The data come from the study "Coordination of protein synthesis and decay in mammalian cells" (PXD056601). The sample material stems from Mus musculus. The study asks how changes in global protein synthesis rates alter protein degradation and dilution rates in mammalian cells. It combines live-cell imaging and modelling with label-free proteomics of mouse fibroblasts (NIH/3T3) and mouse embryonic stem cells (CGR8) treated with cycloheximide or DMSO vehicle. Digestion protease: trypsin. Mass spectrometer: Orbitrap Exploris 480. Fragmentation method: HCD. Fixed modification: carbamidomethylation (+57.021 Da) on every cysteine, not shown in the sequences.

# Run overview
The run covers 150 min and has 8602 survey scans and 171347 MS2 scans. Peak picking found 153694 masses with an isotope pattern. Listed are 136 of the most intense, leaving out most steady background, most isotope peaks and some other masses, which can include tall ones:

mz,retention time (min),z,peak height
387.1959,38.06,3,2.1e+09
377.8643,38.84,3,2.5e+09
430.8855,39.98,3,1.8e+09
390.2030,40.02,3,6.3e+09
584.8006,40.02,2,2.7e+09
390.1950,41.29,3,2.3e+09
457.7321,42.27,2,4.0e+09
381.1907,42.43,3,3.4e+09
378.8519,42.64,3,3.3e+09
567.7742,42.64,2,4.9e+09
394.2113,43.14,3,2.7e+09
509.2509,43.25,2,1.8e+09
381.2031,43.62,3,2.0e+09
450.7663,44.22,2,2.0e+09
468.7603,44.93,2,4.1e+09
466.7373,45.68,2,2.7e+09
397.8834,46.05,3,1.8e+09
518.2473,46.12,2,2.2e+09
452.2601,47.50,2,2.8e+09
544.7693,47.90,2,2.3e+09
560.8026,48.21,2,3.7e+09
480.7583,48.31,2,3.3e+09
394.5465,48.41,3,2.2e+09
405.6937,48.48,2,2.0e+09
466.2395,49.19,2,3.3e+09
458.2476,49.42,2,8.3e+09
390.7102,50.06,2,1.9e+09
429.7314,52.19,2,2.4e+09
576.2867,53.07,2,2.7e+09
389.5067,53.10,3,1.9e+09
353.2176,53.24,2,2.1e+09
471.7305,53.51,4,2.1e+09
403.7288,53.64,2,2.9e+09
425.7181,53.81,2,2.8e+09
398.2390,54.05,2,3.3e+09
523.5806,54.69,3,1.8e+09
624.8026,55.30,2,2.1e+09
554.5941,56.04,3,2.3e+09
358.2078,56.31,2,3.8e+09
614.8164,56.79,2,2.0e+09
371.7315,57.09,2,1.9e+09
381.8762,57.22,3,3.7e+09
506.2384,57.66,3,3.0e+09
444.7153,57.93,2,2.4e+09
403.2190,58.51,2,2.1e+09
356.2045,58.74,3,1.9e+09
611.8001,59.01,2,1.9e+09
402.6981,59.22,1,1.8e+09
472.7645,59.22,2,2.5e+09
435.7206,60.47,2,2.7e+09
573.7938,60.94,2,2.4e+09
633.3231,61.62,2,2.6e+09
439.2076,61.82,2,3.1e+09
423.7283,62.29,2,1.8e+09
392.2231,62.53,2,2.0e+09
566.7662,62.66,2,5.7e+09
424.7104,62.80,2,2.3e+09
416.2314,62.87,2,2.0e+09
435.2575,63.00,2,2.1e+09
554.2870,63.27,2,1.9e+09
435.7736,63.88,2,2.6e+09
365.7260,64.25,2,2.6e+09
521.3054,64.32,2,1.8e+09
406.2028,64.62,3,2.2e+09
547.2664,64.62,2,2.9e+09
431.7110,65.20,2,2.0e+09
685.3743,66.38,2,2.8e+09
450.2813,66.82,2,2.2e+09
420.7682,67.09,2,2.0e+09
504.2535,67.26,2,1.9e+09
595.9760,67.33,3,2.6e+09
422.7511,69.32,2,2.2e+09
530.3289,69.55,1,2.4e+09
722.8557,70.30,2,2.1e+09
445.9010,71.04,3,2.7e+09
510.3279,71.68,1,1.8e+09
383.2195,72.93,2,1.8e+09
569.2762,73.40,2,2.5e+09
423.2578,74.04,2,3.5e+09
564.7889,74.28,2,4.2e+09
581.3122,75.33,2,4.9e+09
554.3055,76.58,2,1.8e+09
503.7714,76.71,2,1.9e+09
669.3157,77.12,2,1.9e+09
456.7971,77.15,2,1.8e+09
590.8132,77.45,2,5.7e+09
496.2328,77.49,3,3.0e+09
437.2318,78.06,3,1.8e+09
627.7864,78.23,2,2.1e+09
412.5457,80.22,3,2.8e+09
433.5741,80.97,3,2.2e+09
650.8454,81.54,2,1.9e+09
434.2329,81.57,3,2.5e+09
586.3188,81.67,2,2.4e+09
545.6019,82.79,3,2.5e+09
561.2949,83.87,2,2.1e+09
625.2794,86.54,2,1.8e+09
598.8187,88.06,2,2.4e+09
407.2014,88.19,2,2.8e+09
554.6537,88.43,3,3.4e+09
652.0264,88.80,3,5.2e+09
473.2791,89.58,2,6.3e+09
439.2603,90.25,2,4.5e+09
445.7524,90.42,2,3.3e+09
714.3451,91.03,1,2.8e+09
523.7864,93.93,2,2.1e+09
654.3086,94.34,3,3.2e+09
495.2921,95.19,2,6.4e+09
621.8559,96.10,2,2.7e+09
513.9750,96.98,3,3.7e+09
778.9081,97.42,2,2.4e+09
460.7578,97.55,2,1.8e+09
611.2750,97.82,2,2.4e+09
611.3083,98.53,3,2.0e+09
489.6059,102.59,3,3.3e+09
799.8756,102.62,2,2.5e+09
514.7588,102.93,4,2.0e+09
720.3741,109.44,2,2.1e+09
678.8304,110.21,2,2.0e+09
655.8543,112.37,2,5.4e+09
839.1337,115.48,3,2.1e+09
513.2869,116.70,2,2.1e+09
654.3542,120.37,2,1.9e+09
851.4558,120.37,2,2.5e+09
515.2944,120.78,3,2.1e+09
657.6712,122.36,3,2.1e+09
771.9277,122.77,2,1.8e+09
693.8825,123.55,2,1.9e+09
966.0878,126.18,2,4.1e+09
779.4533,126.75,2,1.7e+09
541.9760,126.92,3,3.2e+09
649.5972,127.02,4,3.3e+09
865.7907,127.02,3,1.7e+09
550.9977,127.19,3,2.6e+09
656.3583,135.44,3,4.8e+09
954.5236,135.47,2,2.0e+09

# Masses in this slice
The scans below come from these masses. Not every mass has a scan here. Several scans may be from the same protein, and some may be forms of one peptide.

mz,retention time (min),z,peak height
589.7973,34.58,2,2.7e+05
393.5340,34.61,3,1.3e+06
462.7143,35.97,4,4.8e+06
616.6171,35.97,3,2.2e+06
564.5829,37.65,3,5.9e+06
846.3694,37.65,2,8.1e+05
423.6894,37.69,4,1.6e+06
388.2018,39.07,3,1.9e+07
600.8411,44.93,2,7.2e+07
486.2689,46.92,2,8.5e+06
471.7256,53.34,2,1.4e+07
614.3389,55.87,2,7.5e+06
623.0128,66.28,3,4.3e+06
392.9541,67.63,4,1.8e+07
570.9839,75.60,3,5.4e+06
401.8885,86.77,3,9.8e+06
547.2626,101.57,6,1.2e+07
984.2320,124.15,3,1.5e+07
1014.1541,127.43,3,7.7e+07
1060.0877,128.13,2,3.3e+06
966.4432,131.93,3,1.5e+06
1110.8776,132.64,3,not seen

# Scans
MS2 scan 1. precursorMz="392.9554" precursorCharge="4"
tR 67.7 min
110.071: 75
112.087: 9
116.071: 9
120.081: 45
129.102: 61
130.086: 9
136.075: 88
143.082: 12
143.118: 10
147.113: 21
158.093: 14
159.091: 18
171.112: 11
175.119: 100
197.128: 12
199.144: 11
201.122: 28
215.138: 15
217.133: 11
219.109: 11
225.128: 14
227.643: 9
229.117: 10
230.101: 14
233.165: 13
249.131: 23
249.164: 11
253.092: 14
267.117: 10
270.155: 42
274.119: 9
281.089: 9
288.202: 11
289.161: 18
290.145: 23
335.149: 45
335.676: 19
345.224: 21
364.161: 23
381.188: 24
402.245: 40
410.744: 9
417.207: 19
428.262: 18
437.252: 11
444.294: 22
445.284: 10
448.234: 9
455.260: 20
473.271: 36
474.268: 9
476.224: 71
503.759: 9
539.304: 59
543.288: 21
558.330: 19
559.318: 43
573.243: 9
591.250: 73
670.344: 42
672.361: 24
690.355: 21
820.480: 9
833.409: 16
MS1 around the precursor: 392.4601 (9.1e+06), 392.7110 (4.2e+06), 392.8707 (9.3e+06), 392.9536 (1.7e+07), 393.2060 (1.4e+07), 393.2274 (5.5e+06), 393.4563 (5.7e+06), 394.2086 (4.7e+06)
Best hit: KHDIELYMHLNR
Match confidence: very strong, 99%
Not ruled out: none close
Identified fragments: H immonium (110.071), R-NH3 immonium (112.087), Y immonium (136.075), y1-NH3 (158.093), y1 (175.119), b2-NH3 (249.131), y4++ (270.155), y2 (289.161), y5++ (335.676), b3-NH3 (364.161), b3 (381.188), y3 (402.245), y6++ (417.207), y4 (539.304), y5 (670.344), y6 (833.409)

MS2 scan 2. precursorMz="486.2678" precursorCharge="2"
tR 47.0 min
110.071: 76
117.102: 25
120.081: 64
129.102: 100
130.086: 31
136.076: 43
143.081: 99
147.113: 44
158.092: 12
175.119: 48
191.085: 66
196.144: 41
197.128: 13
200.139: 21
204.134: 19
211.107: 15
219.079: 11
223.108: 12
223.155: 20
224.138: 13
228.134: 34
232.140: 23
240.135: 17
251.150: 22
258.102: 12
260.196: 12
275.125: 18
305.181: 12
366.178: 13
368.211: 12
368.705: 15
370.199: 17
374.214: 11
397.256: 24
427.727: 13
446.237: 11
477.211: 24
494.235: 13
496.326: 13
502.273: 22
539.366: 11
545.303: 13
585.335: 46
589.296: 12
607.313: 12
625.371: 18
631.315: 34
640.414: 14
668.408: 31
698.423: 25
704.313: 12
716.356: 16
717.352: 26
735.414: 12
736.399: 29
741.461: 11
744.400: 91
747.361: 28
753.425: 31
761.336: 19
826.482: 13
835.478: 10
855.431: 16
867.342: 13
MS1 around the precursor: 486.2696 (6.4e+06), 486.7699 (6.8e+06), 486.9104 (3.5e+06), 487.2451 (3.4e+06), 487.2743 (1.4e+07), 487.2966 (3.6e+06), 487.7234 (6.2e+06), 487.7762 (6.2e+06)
Best hit: VQLEQAGAR
Match confidence: very strong, 99%
Not ruled out: none close
Identified fragments: y1-NH3 (158.092), y1 (175.119), a2 (200.139), b2-NH3 (211.107), b2 (228.134), y4 (374.214), y8-H2O++ (427.727), y5 (502.273), y6 (631.315), y7 (744.400), y8-NH3 (855.431)

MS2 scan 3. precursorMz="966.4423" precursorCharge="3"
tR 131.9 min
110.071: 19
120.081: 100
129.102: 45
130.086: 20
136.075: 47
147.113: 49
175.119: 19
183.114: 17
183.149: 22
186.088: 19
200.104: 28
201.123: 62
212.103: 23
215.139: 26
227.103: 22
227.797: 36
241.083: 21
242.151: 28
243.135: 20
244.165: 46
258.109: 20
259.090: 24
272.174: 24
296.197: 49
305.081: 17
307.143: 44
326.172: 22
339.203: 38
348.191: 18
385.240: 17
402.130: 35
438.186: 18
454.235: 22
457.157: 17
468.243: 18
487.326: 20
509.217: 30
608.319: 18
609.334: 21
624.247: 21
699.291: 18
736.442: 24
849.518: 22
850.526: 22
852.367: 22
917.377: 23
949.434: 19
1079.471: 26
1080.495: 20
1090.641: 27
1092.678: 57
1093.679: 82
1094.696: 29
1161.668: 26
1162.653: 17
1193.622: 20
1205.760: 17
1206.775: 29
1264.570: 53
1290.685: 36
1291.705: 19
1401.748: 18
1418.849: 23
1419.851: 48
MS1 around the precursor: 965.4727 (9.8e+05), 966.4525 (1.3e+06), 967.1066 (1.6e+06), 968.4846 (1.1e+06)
Best hit: ESEEELEAQISFLQGQLNDLDAMCK
Match confidence: strong, 90%
Not ruled out: none close
Identified fragments: F immonium (120.081), y1-H2O (129.102), y1-NH3 (130.086), y1 (147.113), y2 (307.143), internal ISF (348.191), y3 (438.186), b4-H2O (457.157), y4 (509.217), y5 (624.247), b6-H2O (699.291), y7 (852.367), b8 (917.377), y9 (1079.471), y11 (1264.570)

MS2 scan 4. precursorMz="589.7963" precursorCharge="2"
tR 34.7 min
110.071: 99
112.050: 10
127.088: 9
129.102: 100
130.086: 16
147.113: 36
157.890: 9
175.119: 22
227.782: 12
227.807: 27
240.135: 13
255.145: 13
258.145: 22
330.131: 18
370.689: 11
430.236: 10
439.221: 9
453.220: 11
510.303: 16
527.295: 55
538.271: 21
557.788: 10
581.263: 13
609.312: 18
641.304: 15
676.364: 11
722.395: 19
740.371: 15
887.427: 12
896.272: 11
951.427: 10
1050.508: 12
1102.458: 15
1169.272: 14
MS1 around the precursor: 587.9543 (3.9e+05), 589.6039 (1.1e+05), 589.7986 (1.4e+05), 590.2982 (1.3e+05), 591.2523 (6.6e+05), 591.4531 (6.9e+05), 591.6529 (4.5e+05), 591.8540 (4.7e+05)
Best hit: KVM(+15.99)EHVYEK
Match confidence: very strong, 99%
Not ruled out: none close
Identified fragments: H immonium (110.071), y1-H2O (129.102), y1-NH3 (130.086), y1 (147.113), y2-H2O (258.145), b6++ (370.689), y3 (439.221), b5 (641.304), b6 (740.371), y7-CH4SO (887.427), y7 (951.427), y8 (1050.508)

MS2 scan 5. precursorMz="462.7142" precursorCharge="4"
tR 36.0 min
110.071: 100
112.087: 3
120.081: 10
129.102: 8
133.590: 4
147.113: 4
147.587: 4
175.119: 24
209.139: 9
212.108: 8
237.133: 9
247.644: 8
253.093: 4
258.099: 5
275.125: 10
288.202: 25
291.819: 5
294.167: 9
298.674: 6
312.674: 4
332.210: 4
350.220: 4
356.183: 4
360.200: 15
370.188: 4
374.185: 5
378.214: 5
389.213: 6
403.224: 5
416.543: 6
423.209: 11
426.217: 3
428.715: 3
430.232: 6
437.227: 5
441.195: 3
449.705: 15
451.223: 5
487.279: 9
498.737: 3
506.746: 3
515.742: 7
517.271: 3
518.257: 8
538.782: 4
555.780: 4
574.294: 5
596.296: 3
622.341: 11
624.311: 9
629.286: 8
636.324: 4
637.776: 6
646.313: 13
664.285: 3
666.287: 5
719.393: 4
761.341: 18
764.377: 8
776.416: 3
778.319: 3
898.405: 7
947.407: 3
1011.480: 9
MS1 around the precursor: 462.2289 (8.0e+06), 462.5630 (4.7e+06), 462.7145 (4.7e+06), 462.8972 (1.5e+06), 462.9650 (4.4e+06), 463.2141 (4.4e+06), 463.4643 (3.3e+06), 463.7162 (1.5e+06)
Best hit: RHEVNQHEEDGNDLR
Match confidence: very strong, 99%
Not ruled out: none close
Identified fragments: H immonium (110.071), R-NH3 immonium (112.087), b2++ (147.587), y1 (175.119), b3++ (212.108), y2 (288.202), b2 (294.167), y3 (403.224), b3 (423.209), b7++ (451.223), b8++ (515.742), y4 (517.271), y5 (574.294), b5 (636.324), b10++ (637.776), b11++ (666.287), b6 (764.377), y8 (947.407)
Another precursor seems to contribute: M(+15.99)GPPVGGHR, 2+, precursor 462.23. Ions: y4 (426.217), y6 (622.341), y7 (719.393), y8 (776.416)

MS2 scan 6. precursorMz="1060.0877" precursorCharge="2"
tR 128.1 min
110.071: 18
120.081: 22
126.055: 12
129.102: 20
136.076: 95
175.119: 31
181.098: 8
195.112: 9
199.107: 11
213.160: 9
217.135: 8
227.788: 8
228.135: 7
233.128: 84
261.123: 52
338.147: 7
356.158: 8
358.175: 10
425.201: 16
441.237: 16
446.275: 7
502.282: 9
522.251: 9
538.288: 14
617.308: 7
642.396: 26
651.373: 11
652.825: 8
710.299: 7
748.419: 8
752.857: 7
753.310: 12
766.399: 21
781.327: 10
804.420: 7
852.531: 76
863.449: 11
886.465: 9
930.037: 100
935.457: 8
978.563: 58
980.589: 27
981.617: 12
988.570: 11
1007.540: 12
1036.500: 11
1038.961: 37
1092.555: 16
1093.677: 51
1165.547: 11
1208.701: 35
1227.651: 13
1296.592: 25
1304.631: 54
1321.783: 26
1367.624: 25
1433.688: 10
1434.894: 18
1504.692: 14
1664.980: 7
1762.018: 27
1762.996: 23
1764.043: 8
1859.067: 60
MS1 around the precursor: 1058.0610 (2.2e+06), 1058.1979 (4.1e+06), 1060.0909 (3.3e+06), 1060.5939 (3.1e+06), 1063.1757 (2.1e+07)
Best hit: YPPPTELLDLQPLPVSALR
Match confidence: very strong, 99%
Not ruled out: none close
Identified fragments: Y immonium (136.076), y1 (175.119), internal PT-H2O (181.098), internal PP (195.112), internal PT (199.107), a2 (233.128), b2 (261.123), b3 (358.175), internal PPTE (425.201), internal PTEL (441.237), y4 (446.275), internal PPTEL (538.288), y6 (642.396), internal PPTELL (651.373), y8 (852.531), y17++ (930.037), y18++ (978.563), y9 (980.589), y10 (1093.677), y11 (1208.701), y12 (1321.783), y15 (1664.980), y16 (1762.018), y17 (1859.067)

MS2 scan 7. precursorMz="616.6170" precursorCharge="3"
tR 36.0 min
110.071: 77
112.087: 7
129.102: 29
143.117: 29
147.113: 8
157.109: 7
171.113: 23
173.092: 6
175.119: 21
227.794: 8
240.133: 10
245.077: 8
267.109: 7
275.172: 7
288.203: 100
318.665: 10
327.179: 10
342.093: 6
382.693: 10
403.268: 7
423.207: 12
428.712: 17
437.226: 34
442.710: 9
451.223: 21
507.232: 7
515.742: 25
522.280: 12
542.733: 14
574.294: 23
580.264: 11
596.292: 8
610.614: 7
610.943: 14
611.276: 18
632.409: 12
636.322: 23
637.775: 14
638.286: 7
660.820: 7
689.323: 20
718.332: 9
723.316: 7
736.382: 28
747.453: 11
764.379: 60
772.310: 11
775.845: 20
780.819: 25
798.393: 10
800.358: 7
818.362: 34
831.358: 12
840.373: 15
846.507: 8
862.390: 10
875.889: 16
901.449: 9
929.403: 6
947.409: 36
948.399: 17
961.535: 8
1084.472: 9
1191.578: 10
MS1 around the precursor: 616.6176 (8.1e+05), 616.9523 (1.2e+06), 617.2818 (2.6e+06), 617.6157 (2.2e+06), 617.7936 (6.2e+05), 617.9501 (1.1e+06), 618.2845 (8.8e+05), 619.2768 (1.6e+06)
Same neutral mass as scan 5, in a different charge state and at about the same time. The peaks in common include scan 5's b6, b7++, b8++, b10++, y1, y2, y5 and y8.
Best hit: RHEVNQHEEDGNDLR
Match confidence: very strong, 99%
Not ruled out: none close
Identified fragments: H immonium (110.071), R-NH3 immonium (112.087), y1-H2O (157.109), y1 (175.119), internal ED (245.077), internal HE (267.109), y2 (288.203), b5++ (318.665), b6++ (382.693), b3 (423.207), b7-NH3++ (442.710), b7++ (451.223), b8-NH3++ (507.232), b8++ (515.742), b4 (522.280), y9++ (542.733), y5 (574.294), b9++ (580.264), precursor-H2O+++ (610.614), precursor-NH3+++ (610.943), precursor-NH3+++ isotope (611.276), b5 (636.322), b10++ (637.775), y6 (689.323), b12++ (723.316), a6 (736.382), b6 (764.379), b13-NH3++ (772.310), b13++ (780.819), y7-H2O (800.358), y7 (818.362), b7 (901.449), y8-H2O (929.403), y8 (947.409), y9 (1084.472)
Another precursor seems to contribute: VAEDDEDDDVDTKKQK, 3+, precursor 617.28. Ions: y1 (147.113), b2 (171.113), y2 (275.172), y3 (403.268), y5 (632.409), y7 (846.507), y8 (961.535), y10 (1191.578)

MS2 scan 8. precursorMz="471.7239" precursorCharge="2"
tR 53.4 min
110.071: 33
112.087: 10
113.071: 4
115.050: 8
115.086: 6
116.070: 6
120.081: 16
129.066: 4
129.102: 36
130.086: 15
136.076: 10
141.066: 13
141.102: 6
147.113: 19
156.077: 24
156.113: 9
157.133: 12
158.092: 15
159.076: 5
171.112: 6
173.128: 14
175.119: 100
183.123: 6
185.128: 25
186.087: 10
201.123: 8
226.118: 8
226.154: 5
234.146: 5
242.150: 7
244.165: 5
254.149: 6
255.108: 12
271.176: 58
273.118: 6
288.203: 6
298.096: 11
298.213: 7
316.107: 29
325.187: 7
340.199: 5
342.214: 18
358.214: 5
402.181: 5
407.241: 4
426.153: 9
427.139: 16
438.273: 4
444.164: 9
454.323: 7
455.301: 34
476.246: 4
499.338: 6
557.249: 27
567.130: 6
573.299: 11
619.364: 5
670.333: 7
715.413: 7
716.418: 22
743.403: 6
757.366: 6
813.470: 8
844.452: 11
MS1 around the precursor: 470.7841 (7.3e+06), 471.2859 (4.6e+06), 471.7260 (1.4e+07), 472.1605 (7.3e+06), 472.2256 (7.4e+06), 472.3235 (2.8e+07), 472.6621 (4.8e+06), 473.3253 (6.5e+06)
Best hit: GGASIIQCH
Match confidence: very strong, 99%
Not ruled out: none close
Identified fragments: H immonium (110.071), b2 (115.050), y1 (156.077), a3 (158.092), b3 (186.087), b4-H2O (255.108), b4 (273.118), y2-H2O (298.096), y2 (316.107), internal IQC (402.181), y3-H2O (426.153), y3-NH3 (427.139), y3 (444.164), y4 (557.249), y5 (670.333), y6 (757.366)

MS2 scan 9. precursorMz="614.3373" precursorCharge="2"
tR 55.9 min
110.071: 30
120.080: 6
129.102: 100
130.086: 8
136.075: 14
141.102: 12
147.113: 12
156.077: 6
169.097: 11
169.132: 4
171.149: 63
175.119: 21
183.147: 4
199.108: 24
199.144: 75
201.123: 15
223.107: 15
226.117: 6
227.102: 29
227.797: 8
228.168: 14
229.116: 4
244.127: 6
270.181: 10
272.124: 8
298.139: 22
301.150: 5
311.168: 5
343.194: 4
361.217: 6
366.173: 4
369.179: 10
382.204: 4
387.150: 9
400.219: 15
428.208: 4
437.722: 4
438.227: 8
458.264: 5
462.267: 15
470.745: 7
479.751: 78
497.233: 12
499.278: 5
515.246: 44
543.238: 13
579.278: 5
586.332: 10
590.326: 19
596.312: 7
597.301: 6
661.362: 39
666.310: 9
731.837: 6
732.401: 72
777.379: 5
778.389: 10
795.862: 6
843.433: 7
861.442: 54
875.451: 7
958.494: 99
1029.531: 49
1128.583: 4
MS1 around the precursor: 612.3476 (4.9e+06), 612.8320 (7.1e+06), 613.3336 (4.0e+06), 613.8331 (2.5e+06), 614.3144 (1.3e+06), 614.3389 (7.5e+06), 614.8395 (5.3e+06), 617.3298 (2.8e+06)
Best hit: VVAPEAAQTSVR
Match confidence: very strong, 99%
Not ruled out: none close
Identified fragments: internal AP-CO (141.102), internal AP (169.097), a2 (171.149), y1 (175.119), internal PE-CO (199.108), b2 (199.144), internal PE (227.102), b3 (270.181), internal EAA (272.124), internal APE (298.139), internal AQT (301.150), y3 (361.217), internal APEA (369.179), y4 (462.267), y9-H2O++ (470.745), y9++ (479.751), internal PEAAQ (497.233), y5 (590.326), y6 (661.362), y7 (732.401), y8-H2O (843.433), y8 (861.442), y9 (958.494), y10 (1029.531)

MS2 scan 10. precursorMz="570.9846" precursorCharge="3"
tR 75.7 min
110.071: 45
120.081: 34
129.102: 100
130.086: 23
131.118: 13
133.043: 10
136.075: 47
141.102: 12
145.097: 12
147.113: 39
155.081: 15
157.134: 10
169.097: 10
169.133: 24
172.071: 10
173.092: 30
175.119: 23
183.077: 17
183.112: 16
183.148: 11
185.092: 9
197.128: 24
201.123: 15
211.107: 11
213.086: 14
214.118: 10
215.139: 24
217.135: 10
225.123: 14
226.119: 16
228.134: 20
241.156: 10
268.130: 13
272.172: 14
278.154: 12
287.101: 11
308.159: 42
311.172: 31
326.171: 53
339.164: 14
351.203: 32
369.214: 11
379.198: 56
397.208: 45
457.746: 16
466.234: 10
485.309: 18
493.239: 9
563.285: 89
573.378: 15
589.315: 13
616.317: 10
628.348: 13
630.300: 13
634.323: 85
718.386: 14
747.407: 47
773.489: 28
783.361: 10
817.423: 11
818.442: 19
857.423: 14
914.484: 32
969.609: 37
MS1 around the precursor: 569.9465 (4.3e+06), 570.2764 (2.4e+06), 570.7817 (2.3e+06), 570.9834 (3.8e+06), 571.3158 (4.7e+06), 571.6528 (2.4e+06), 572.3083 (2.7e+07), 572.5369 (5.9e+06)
Best hit: EAGVVNGDPVSLGIQKK
Match confidence: strong, 90%
Not ruled out: none close
Identified fragments: y1-H2O (129.102), y1-NH3 (130.086), y1 (147.113), a2 (173.092), b2-H2O (183.077), b4-H2O (339.164), y9++ (485.309), y5 (573.378), y12++ (628.348), y7 (773.489), y9 (969.609)

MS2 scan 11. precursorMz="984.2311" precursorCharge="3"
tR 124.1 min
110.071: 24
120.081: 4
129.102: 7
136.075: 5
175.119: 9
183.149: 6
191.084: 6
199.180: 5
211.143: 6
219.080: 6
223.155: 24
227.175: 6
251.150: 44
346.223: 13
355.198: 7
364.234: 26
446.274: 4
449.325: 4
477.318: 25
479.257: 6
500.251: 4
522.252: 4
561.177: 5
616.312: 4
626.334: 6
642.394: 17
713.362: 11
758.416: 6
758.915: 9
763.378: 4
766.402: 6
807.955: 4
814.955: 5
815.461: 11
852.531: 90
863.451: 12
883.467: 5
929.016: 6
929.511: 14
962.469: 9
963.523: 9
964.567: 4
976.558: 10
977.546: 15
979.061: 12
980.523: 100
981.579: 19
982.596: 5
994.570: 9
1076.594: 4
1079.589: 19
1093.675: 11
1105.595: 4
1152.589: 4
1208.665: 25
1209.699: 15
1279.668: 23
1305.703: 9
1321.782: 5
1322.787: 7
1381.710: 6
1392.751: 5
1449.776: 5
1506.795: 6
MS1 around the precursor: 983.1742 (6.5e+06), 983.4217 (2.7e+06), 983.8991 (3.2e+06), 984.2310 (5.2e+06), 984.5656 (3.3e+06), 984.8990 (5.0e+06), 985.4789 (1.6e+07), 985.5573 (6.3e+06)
Compared with scan 6, this peptide measures about 831.51 Da heavier. Shared peaks include scan 6's y1, y4, y6 and y8.
Best hit: HLILPEKYPPPTELLDLQ(+0.98)PLPVSALR
Match confidence: weak, 50%
Not ruled out: HLILPEKYPPPTELLDLQPLPVSALR at M+1 [weak, 45%]
Identified fragments for the leading candidate: H immonium (110.071), Y immonium (136.075), y1 (175.119), internal LP-CO (183.149), internal LI-CO (199.180), internal LP (211.143), a2 (223.155), internal LI (227.175), b2 (251.150), b3-H2O (346.223), internal PEK (355.198), b3 (364.234), y4 (446.274), a4 (449.325), b4 (477.318), internal PPPTE (522.252), y6 (642.394), b13++ (758.416), b13++ isotope (758.915), b14++ (814.955), y8 (852.531), b16++ (929.016), b8-H2O (976.558), b8-NH3 (977.546), y18++ (979.061), y9 (981.579), b8 (994.570), y11 (1209.699), y12 (1322.787)

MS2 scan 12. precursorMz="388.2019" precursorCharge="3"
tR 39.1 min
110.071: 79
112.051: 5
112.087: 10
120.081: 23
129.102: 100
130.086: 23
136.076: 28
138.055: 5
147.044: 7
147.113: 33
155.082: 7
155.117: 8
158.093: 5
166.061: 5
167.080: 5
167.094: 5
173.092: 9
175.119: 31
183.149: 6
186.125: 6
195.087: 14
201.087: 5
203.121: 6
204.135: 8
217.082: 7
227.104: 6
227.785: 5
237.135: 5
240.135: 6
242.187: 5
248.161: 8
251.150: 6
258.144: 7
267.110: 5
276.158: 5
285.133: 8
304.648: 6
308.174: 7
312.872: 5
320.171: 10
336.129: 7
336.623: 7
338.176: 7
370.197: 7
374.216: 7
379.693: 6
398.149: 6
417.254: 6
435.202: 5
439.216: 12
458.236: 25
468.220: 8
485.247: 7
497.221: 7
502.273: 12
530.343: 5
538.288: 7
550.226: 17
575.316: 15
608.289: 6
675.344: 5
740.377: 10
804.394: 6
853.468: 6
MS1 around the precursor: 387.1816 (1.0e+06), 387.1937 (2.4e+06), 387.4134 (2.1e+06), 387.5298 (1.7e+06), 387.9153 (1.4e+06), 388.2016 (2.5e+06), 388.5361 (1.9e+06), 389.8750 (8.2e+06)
Best hit: KVMEHVYEK
Match confidence: very strong, 99%
Not ruled out: none close
Identified fragments: H immonium (110.071), y1-H2O (129.102), y1-NH3 (130.086), Y immonium (136.076), y1 (147.113), y2-H2O (258.144), y2 (276.158), b5-NH3++ (304.648), y5++ (338.176), internal MEH (398.149), y3 (439.216), y7++ (468.220), internal VMEH (497.221), y4 (538.288), b5-NH3 (608.289), y5 (675.344), y6 (804.394)

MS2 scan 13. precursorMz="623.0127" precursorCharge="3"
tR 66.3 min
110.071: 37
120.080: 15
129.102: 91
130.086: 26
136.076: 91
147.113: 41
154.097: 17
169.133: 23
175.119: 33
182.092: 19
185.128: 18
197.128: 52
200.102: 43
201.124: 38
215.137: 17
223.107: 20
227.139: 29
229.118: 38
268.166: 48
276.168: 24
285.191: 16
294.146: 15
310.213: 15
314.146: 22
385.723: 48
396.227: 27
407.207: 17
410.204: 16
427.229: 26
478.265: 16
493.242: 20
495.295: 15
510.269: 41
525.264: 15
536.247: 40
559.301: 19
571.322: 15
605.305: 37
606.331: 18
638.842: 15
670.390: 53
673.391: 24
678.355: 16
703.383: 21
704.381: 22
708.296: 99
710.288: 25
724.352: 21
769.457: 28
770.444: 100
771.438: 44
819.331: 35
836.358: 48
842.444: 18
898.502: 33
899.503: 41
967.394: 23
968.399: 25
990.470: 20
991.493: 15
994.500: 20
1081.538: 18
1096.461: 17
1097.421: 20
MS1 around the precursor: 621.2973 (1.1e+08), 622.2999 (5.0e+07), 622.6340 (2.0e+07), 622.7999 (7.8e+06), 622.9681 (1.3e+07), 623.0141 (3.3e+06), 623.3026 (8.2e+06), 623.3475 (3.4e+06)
Best hit: KKVDNADLAAAPGLEQVK
Match confidence: strong, 90%
Not ruled out: none close
Identified fragments: b2++ (129.102), y1-NH3 (130.086), y1 (147.113), y7++ (385.723), b9++ (478.265), y12++ (606.331), y6 (673.391), y7 (770.444)
Another precursor seems to contribute: KIQGGSVVEMQGDEMTR, 3+, precursor 622.30. Ions: y1 (175.119), y2 (276.168), y3 (407.207), y4 (536.247), b6 (571.322), b7 (670.390), y6 (708.296), b8 (769.457), y7 (836.358), b9 (898.502), y8 (967.394)

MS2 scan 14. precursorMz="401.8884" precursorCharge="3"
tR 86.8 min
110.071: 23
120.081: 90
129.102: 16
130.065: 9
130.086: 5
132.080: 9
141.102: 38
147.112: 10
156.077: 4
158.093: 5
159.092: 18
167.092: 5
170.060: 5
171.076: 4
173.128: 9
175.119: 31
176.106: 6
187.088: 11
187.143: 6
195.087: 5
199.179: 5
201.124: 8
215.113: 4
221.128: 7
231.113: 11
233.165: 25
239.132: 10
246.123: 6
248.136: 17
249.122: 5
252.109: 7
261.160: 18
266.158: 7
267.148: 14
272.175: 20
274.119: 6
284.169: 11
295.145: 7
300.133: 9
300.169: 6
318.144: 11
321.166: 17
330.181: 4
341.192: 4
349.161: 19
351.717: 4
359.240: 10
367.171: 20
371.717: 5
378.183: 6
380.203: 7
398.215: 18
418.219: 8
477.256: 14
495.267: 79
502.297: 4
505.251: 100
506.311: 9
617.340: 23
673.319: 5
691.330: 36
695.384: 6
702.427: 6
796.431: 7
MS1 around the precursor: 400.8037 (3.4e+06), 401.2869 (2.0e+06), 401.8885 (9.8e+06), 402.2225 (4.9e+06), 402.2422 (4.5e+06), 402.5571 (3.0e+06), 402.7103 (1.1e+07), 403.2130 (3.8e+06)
Best hit: LFFTSIPGGHK
Match confidence: very strong, 99%
Not ruled out: none close
Identified fragments: H immonium (110.071), F immonium (120.081), y1-H2O (129.102), y1-NH3 (130.086), y1 (147.112), a2 (233.165), y5++ (248.136), internal GGH (252.109), b2 (261.160), y2-NH3 (267.148), y2 (284.169), y3 (341.192), internal PGGH (349.161), y4-H2O (380.203), y4 (398.215), y5 (495.267), y7 (695.384), y8 (796.431)

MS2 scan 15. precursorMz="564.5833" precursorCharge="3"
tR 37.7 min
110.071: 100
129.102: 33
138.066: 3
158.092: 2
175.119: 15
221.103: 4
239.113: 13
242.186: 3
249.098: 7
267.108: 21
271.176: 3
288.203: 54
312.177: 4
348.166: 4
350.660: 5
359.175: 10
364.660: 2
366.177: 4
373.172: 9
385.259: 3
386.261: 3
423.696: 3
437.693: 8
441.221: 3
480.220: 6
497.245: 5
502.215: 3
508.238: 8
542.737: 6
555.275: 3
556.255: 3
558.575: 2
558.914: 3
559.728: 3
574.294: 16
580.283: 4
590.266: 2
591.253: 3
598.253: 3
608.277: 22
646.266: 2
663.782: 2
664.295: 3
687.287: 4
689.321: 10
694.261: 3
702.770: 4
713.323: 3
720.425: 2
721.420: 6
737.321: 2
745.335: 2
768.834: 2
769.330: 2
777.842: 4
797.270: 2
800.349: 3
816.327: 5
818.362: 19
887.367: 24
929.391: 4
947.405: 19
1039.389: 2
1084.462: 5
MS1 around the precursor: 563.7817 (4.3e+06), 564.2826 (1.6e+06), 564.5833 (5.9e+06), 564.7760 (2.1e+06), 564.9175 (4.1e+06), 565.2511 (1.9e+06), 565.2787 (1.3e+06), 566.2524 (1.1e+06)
Compared with scan 5, the neutral mass is about 156.10 Da lighter. Recurring here: scan 5's y1, y2, y5 and y8. Moved by the same mass, divided by the ion's charge: that scan's b3 to 267.108 (b2 here), b5 to 480.220 (b4 here), b6 to 608.277 (b5 here), b7++ to 373.172 (b6++ here), b8++ to 437.693 (b7++ here).
Best hit: HEVNQHEEDGNDLR
Match confidence: very strong, 99%
Not ruled out: none close
Identified fragments: H immonium (110.071), y1-NH3 (158.092), y1 (175.119), a2 (239.113), b2-H2O (249.098), b2 (267.108), y2-NH3 (271.176), y2 (288.203), b3-H2O (348.166), b6-NH3++ (364.660), b3 (366.177), b6++ (373.172), b7++ (437.693), b4 (480.220), b8++ (502.215), y9++ (542.737), precursor-H2O+++ (558.575), precursor-H2O+++ isotope (558.914), b9++ (559.728), y5 (574.294), a5 (580.283), b5-H2O (590.266), b5-NH3 (591.253), y10-NH3++ (598.253), b5 (608.277), y11++ (663.782), y6 (689.321), b12-NH3++ (694.261), b12++ (702.770), y12++ (713.323), b6 (745.335), y13-H2O++ (768.834), y13-NH3++ (769.330), y13++ (777.842), y7-H2O (800.349), y7 (818.362), y8-H2O (929.391), y8 (947.405), y9 (1084.462)

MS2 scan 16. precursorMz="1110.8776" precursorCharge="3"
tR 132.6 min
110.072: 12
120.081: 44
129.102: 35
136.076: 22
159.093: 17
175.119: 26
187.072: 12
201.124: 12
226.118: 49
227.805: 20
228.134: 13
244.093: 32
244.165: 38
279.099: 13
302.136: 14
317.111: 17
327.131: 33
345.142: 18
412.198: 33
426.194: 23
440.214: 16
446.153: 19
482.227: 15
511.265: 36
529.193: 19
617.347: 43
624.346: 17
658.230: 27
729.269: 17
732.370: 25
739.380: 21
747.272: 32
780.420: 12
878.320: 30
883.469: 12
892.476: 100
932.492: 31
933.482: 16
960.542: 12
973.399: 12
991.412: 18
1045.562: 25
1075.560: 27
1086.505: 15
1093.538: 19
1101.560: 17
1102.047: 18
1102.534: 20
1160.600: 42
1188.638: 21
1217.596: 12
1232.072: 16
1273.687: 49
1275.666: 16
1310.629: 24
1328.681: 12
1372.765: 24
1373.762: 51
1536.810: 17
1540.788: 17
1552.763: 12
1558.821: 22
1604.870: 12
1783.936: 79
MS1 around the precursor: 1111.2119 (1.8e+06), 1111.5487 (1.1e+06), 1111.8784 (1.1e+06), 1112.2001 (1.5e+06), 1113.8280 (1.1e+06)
Best hit: DSGGETEAMLLNETVPQWVIDITVDKNMPK
Match confidence: very strong, 99%
Not ruled out: none close
Identified fragments: y1-H2O (129.102), W immonium (159.093), internal GE (187.072), internal TV (201.124), internal PQ (226.118), internal LN (228.134), internal NE (244.093), y2 (244.165), internal TEA (302.136), b4 (317.111), internal NET-H2O (327.131), internal NET (345.142), internal PQW (412.198), b5 (446.153), internal VPQW (511.265), b6-H2O (529.193), y5 (617.347), b7-H2O (658.230), b8-H2O (729.269), y6 (732.370), internal PQWVID (739.380), b8 (747.272), b9 (878.320), y15-H2O++ (883.469), y15++ (892.476), y8 (932.492), y16-NH3++ (933.482), b10-H2O (973.399), b10 (991.412), y9 (1045.562), y10 (1160.600), y11 (1273.687), y12 (1372.765), y13 (1558.821), y15 (1783.936)

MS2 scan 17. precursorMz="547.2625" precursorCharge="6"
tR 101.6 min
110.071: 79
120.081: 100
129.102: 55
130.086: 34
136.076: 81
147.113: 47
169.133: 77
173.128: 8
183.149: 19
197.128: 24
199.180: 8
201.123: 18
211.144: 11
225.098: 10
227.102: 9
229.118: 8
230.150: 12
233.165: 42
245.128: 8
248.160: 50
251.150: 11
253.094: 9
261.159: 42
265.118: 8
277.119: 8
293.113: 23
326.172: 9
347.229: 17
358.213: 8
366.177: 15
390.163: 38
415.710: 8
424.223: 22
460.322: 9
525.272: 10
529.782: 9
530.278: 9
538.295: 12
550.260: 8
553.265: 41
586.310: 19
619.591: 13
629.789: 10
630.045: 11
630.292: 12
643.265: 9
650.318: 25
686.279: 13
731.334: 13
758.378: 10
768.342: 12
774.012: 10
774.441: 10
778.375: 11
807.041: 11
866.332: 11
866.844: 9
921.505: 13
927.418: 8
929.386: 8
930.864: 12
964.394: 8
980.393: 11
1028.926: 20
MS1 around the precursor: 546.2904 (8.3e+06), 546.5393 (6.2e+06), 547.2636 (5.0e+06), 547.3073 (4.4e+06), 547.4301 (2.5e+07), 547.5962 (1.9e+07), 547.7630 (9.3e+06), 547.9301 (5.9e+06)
Best hit: FLYEPLPVESHLDHCMHDHFNAEIVTK
Match confidence: very strong, 99%
Not ruled out: none close
Identified fragments: H immonium (110.071), F immonium (120.081), y1-H2O (129.102), y1-NH3 (130.086), Y immonium (136.076), y1 (147.113), internal PV-CO (169.133), internal VT-CO (173.128), internal PL-CO (183.149), internal PV (197.128), internal VT (201.123), internal PL (211.144), internal SH (225.098), internal EP (227.102), internal VE (229.118), y2-H2O (230.150), a2 (233.165), y2 (248.160), internal HL (251.150), internal DH (253.094), b2 (261.159), internal YE-CO (265.118), internal YE (293.113), internal PVE (326.172), y3 (347.229), internal HLD (366.177), internal YEP (390.163), b3 (424.223), a4 (525.272), y9++ (529.782), internal PVESH (550.260), b4 (553.265), b5 (650.318), y19+++ (774.012), y7 (774.441), y20+++ (807.041), y8 (921.505)

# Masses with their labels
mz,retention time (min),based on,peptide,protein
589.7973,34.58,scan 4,KVM(+15.99)EHVYEK,Wdr48
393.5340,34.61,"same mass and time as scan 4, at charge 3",KVM(+15.99)EHVYEK,Wdr48
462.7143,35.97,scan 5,RHEVNQHEEDGNDLR,Custos
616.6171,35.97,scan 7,RHEVNQHEEDGNDLR,Custos
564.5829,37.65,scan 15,HEVNQHEEDGNDLR,Custos
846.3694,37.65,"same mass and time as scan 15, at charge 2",HEVNQHEEDGNDLR,Custos
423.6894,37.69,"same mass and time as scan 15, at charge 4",HEVNQHEEDGNDLR,Custos
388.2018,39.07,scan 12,KVMEHVYEK,Wdr48
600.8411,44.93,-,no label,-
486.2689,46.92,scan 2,VQLEQAGAR,MKIAA0657 protein (Q80TU8)
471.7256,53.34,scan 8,GGASIIQCH,Wdr48
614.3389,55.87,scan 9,VVAPEAAQTSVR,MKIAA0657 protein (Q80TU8)
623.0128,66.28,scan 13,KKVDNADLAAAPGLEQVK,Custos
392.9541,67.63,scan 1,KHDIELYMHLNR,Tbc1d5
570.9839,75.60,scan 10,EAGVVNGDPVSLGIQKK,Custos
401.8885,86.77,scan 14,LFFTSIPGGHK,Custos
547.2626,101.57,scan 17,FLYEPLPVESHLDHCMHDHFNAEIVTK,Snrnp200
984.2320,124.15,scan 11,HLILPEKYPPPTELLDLQ(+0.98)PLPVSALR (uncertain),Snrnp200
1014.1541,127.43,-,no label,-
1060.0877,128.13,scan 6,YPPPTELLDLQPLPVSALR,Snrnp200
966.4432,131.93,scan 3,ESEEELEAQISFLQGQLNDLDAMCK,Tbc1d5
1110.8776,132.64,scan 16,DSGGETEAMLLNETVPQWVIDITVDKNMPK,Wdr48

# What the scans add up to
- Scans 1 and 3: 2 peptides of TBC1 domain family member 5 (Tbc1d5, Q80XQ2). These scans cover residues 311-322 and 607-631 of its 815 residues.
- Scans 2 and 9: 2 peptides of MKIAA0657 protein (mKIAA0657, Q80TU8). These scans cover residues 423-434 and 469-477 of its 782 residues.
- Scans 4, 8, 12 and 16: 3 peptides of WD repeat-containing protein 48 (Wdr48, Q8BH57). These scans cover residues 359-367, 532-561 and 595-603 of its 676 residues.
- Scans 5, 7, 10, 13, 14 and 15: 5 peptides of Protein CUSTOS (Custos, Q3UY34). These scans cover residues 64-78, 125-135 and 196-230 of its 256 residues.
- Scans 6, 11 and 17: 3 peptides of U5 small nuclear ribonucleoprotein 200 kDa helicase (Snrnp200, Q6P4T2). These scans cover residues 1288-1313 and 1717-1743 of its 2136 residues.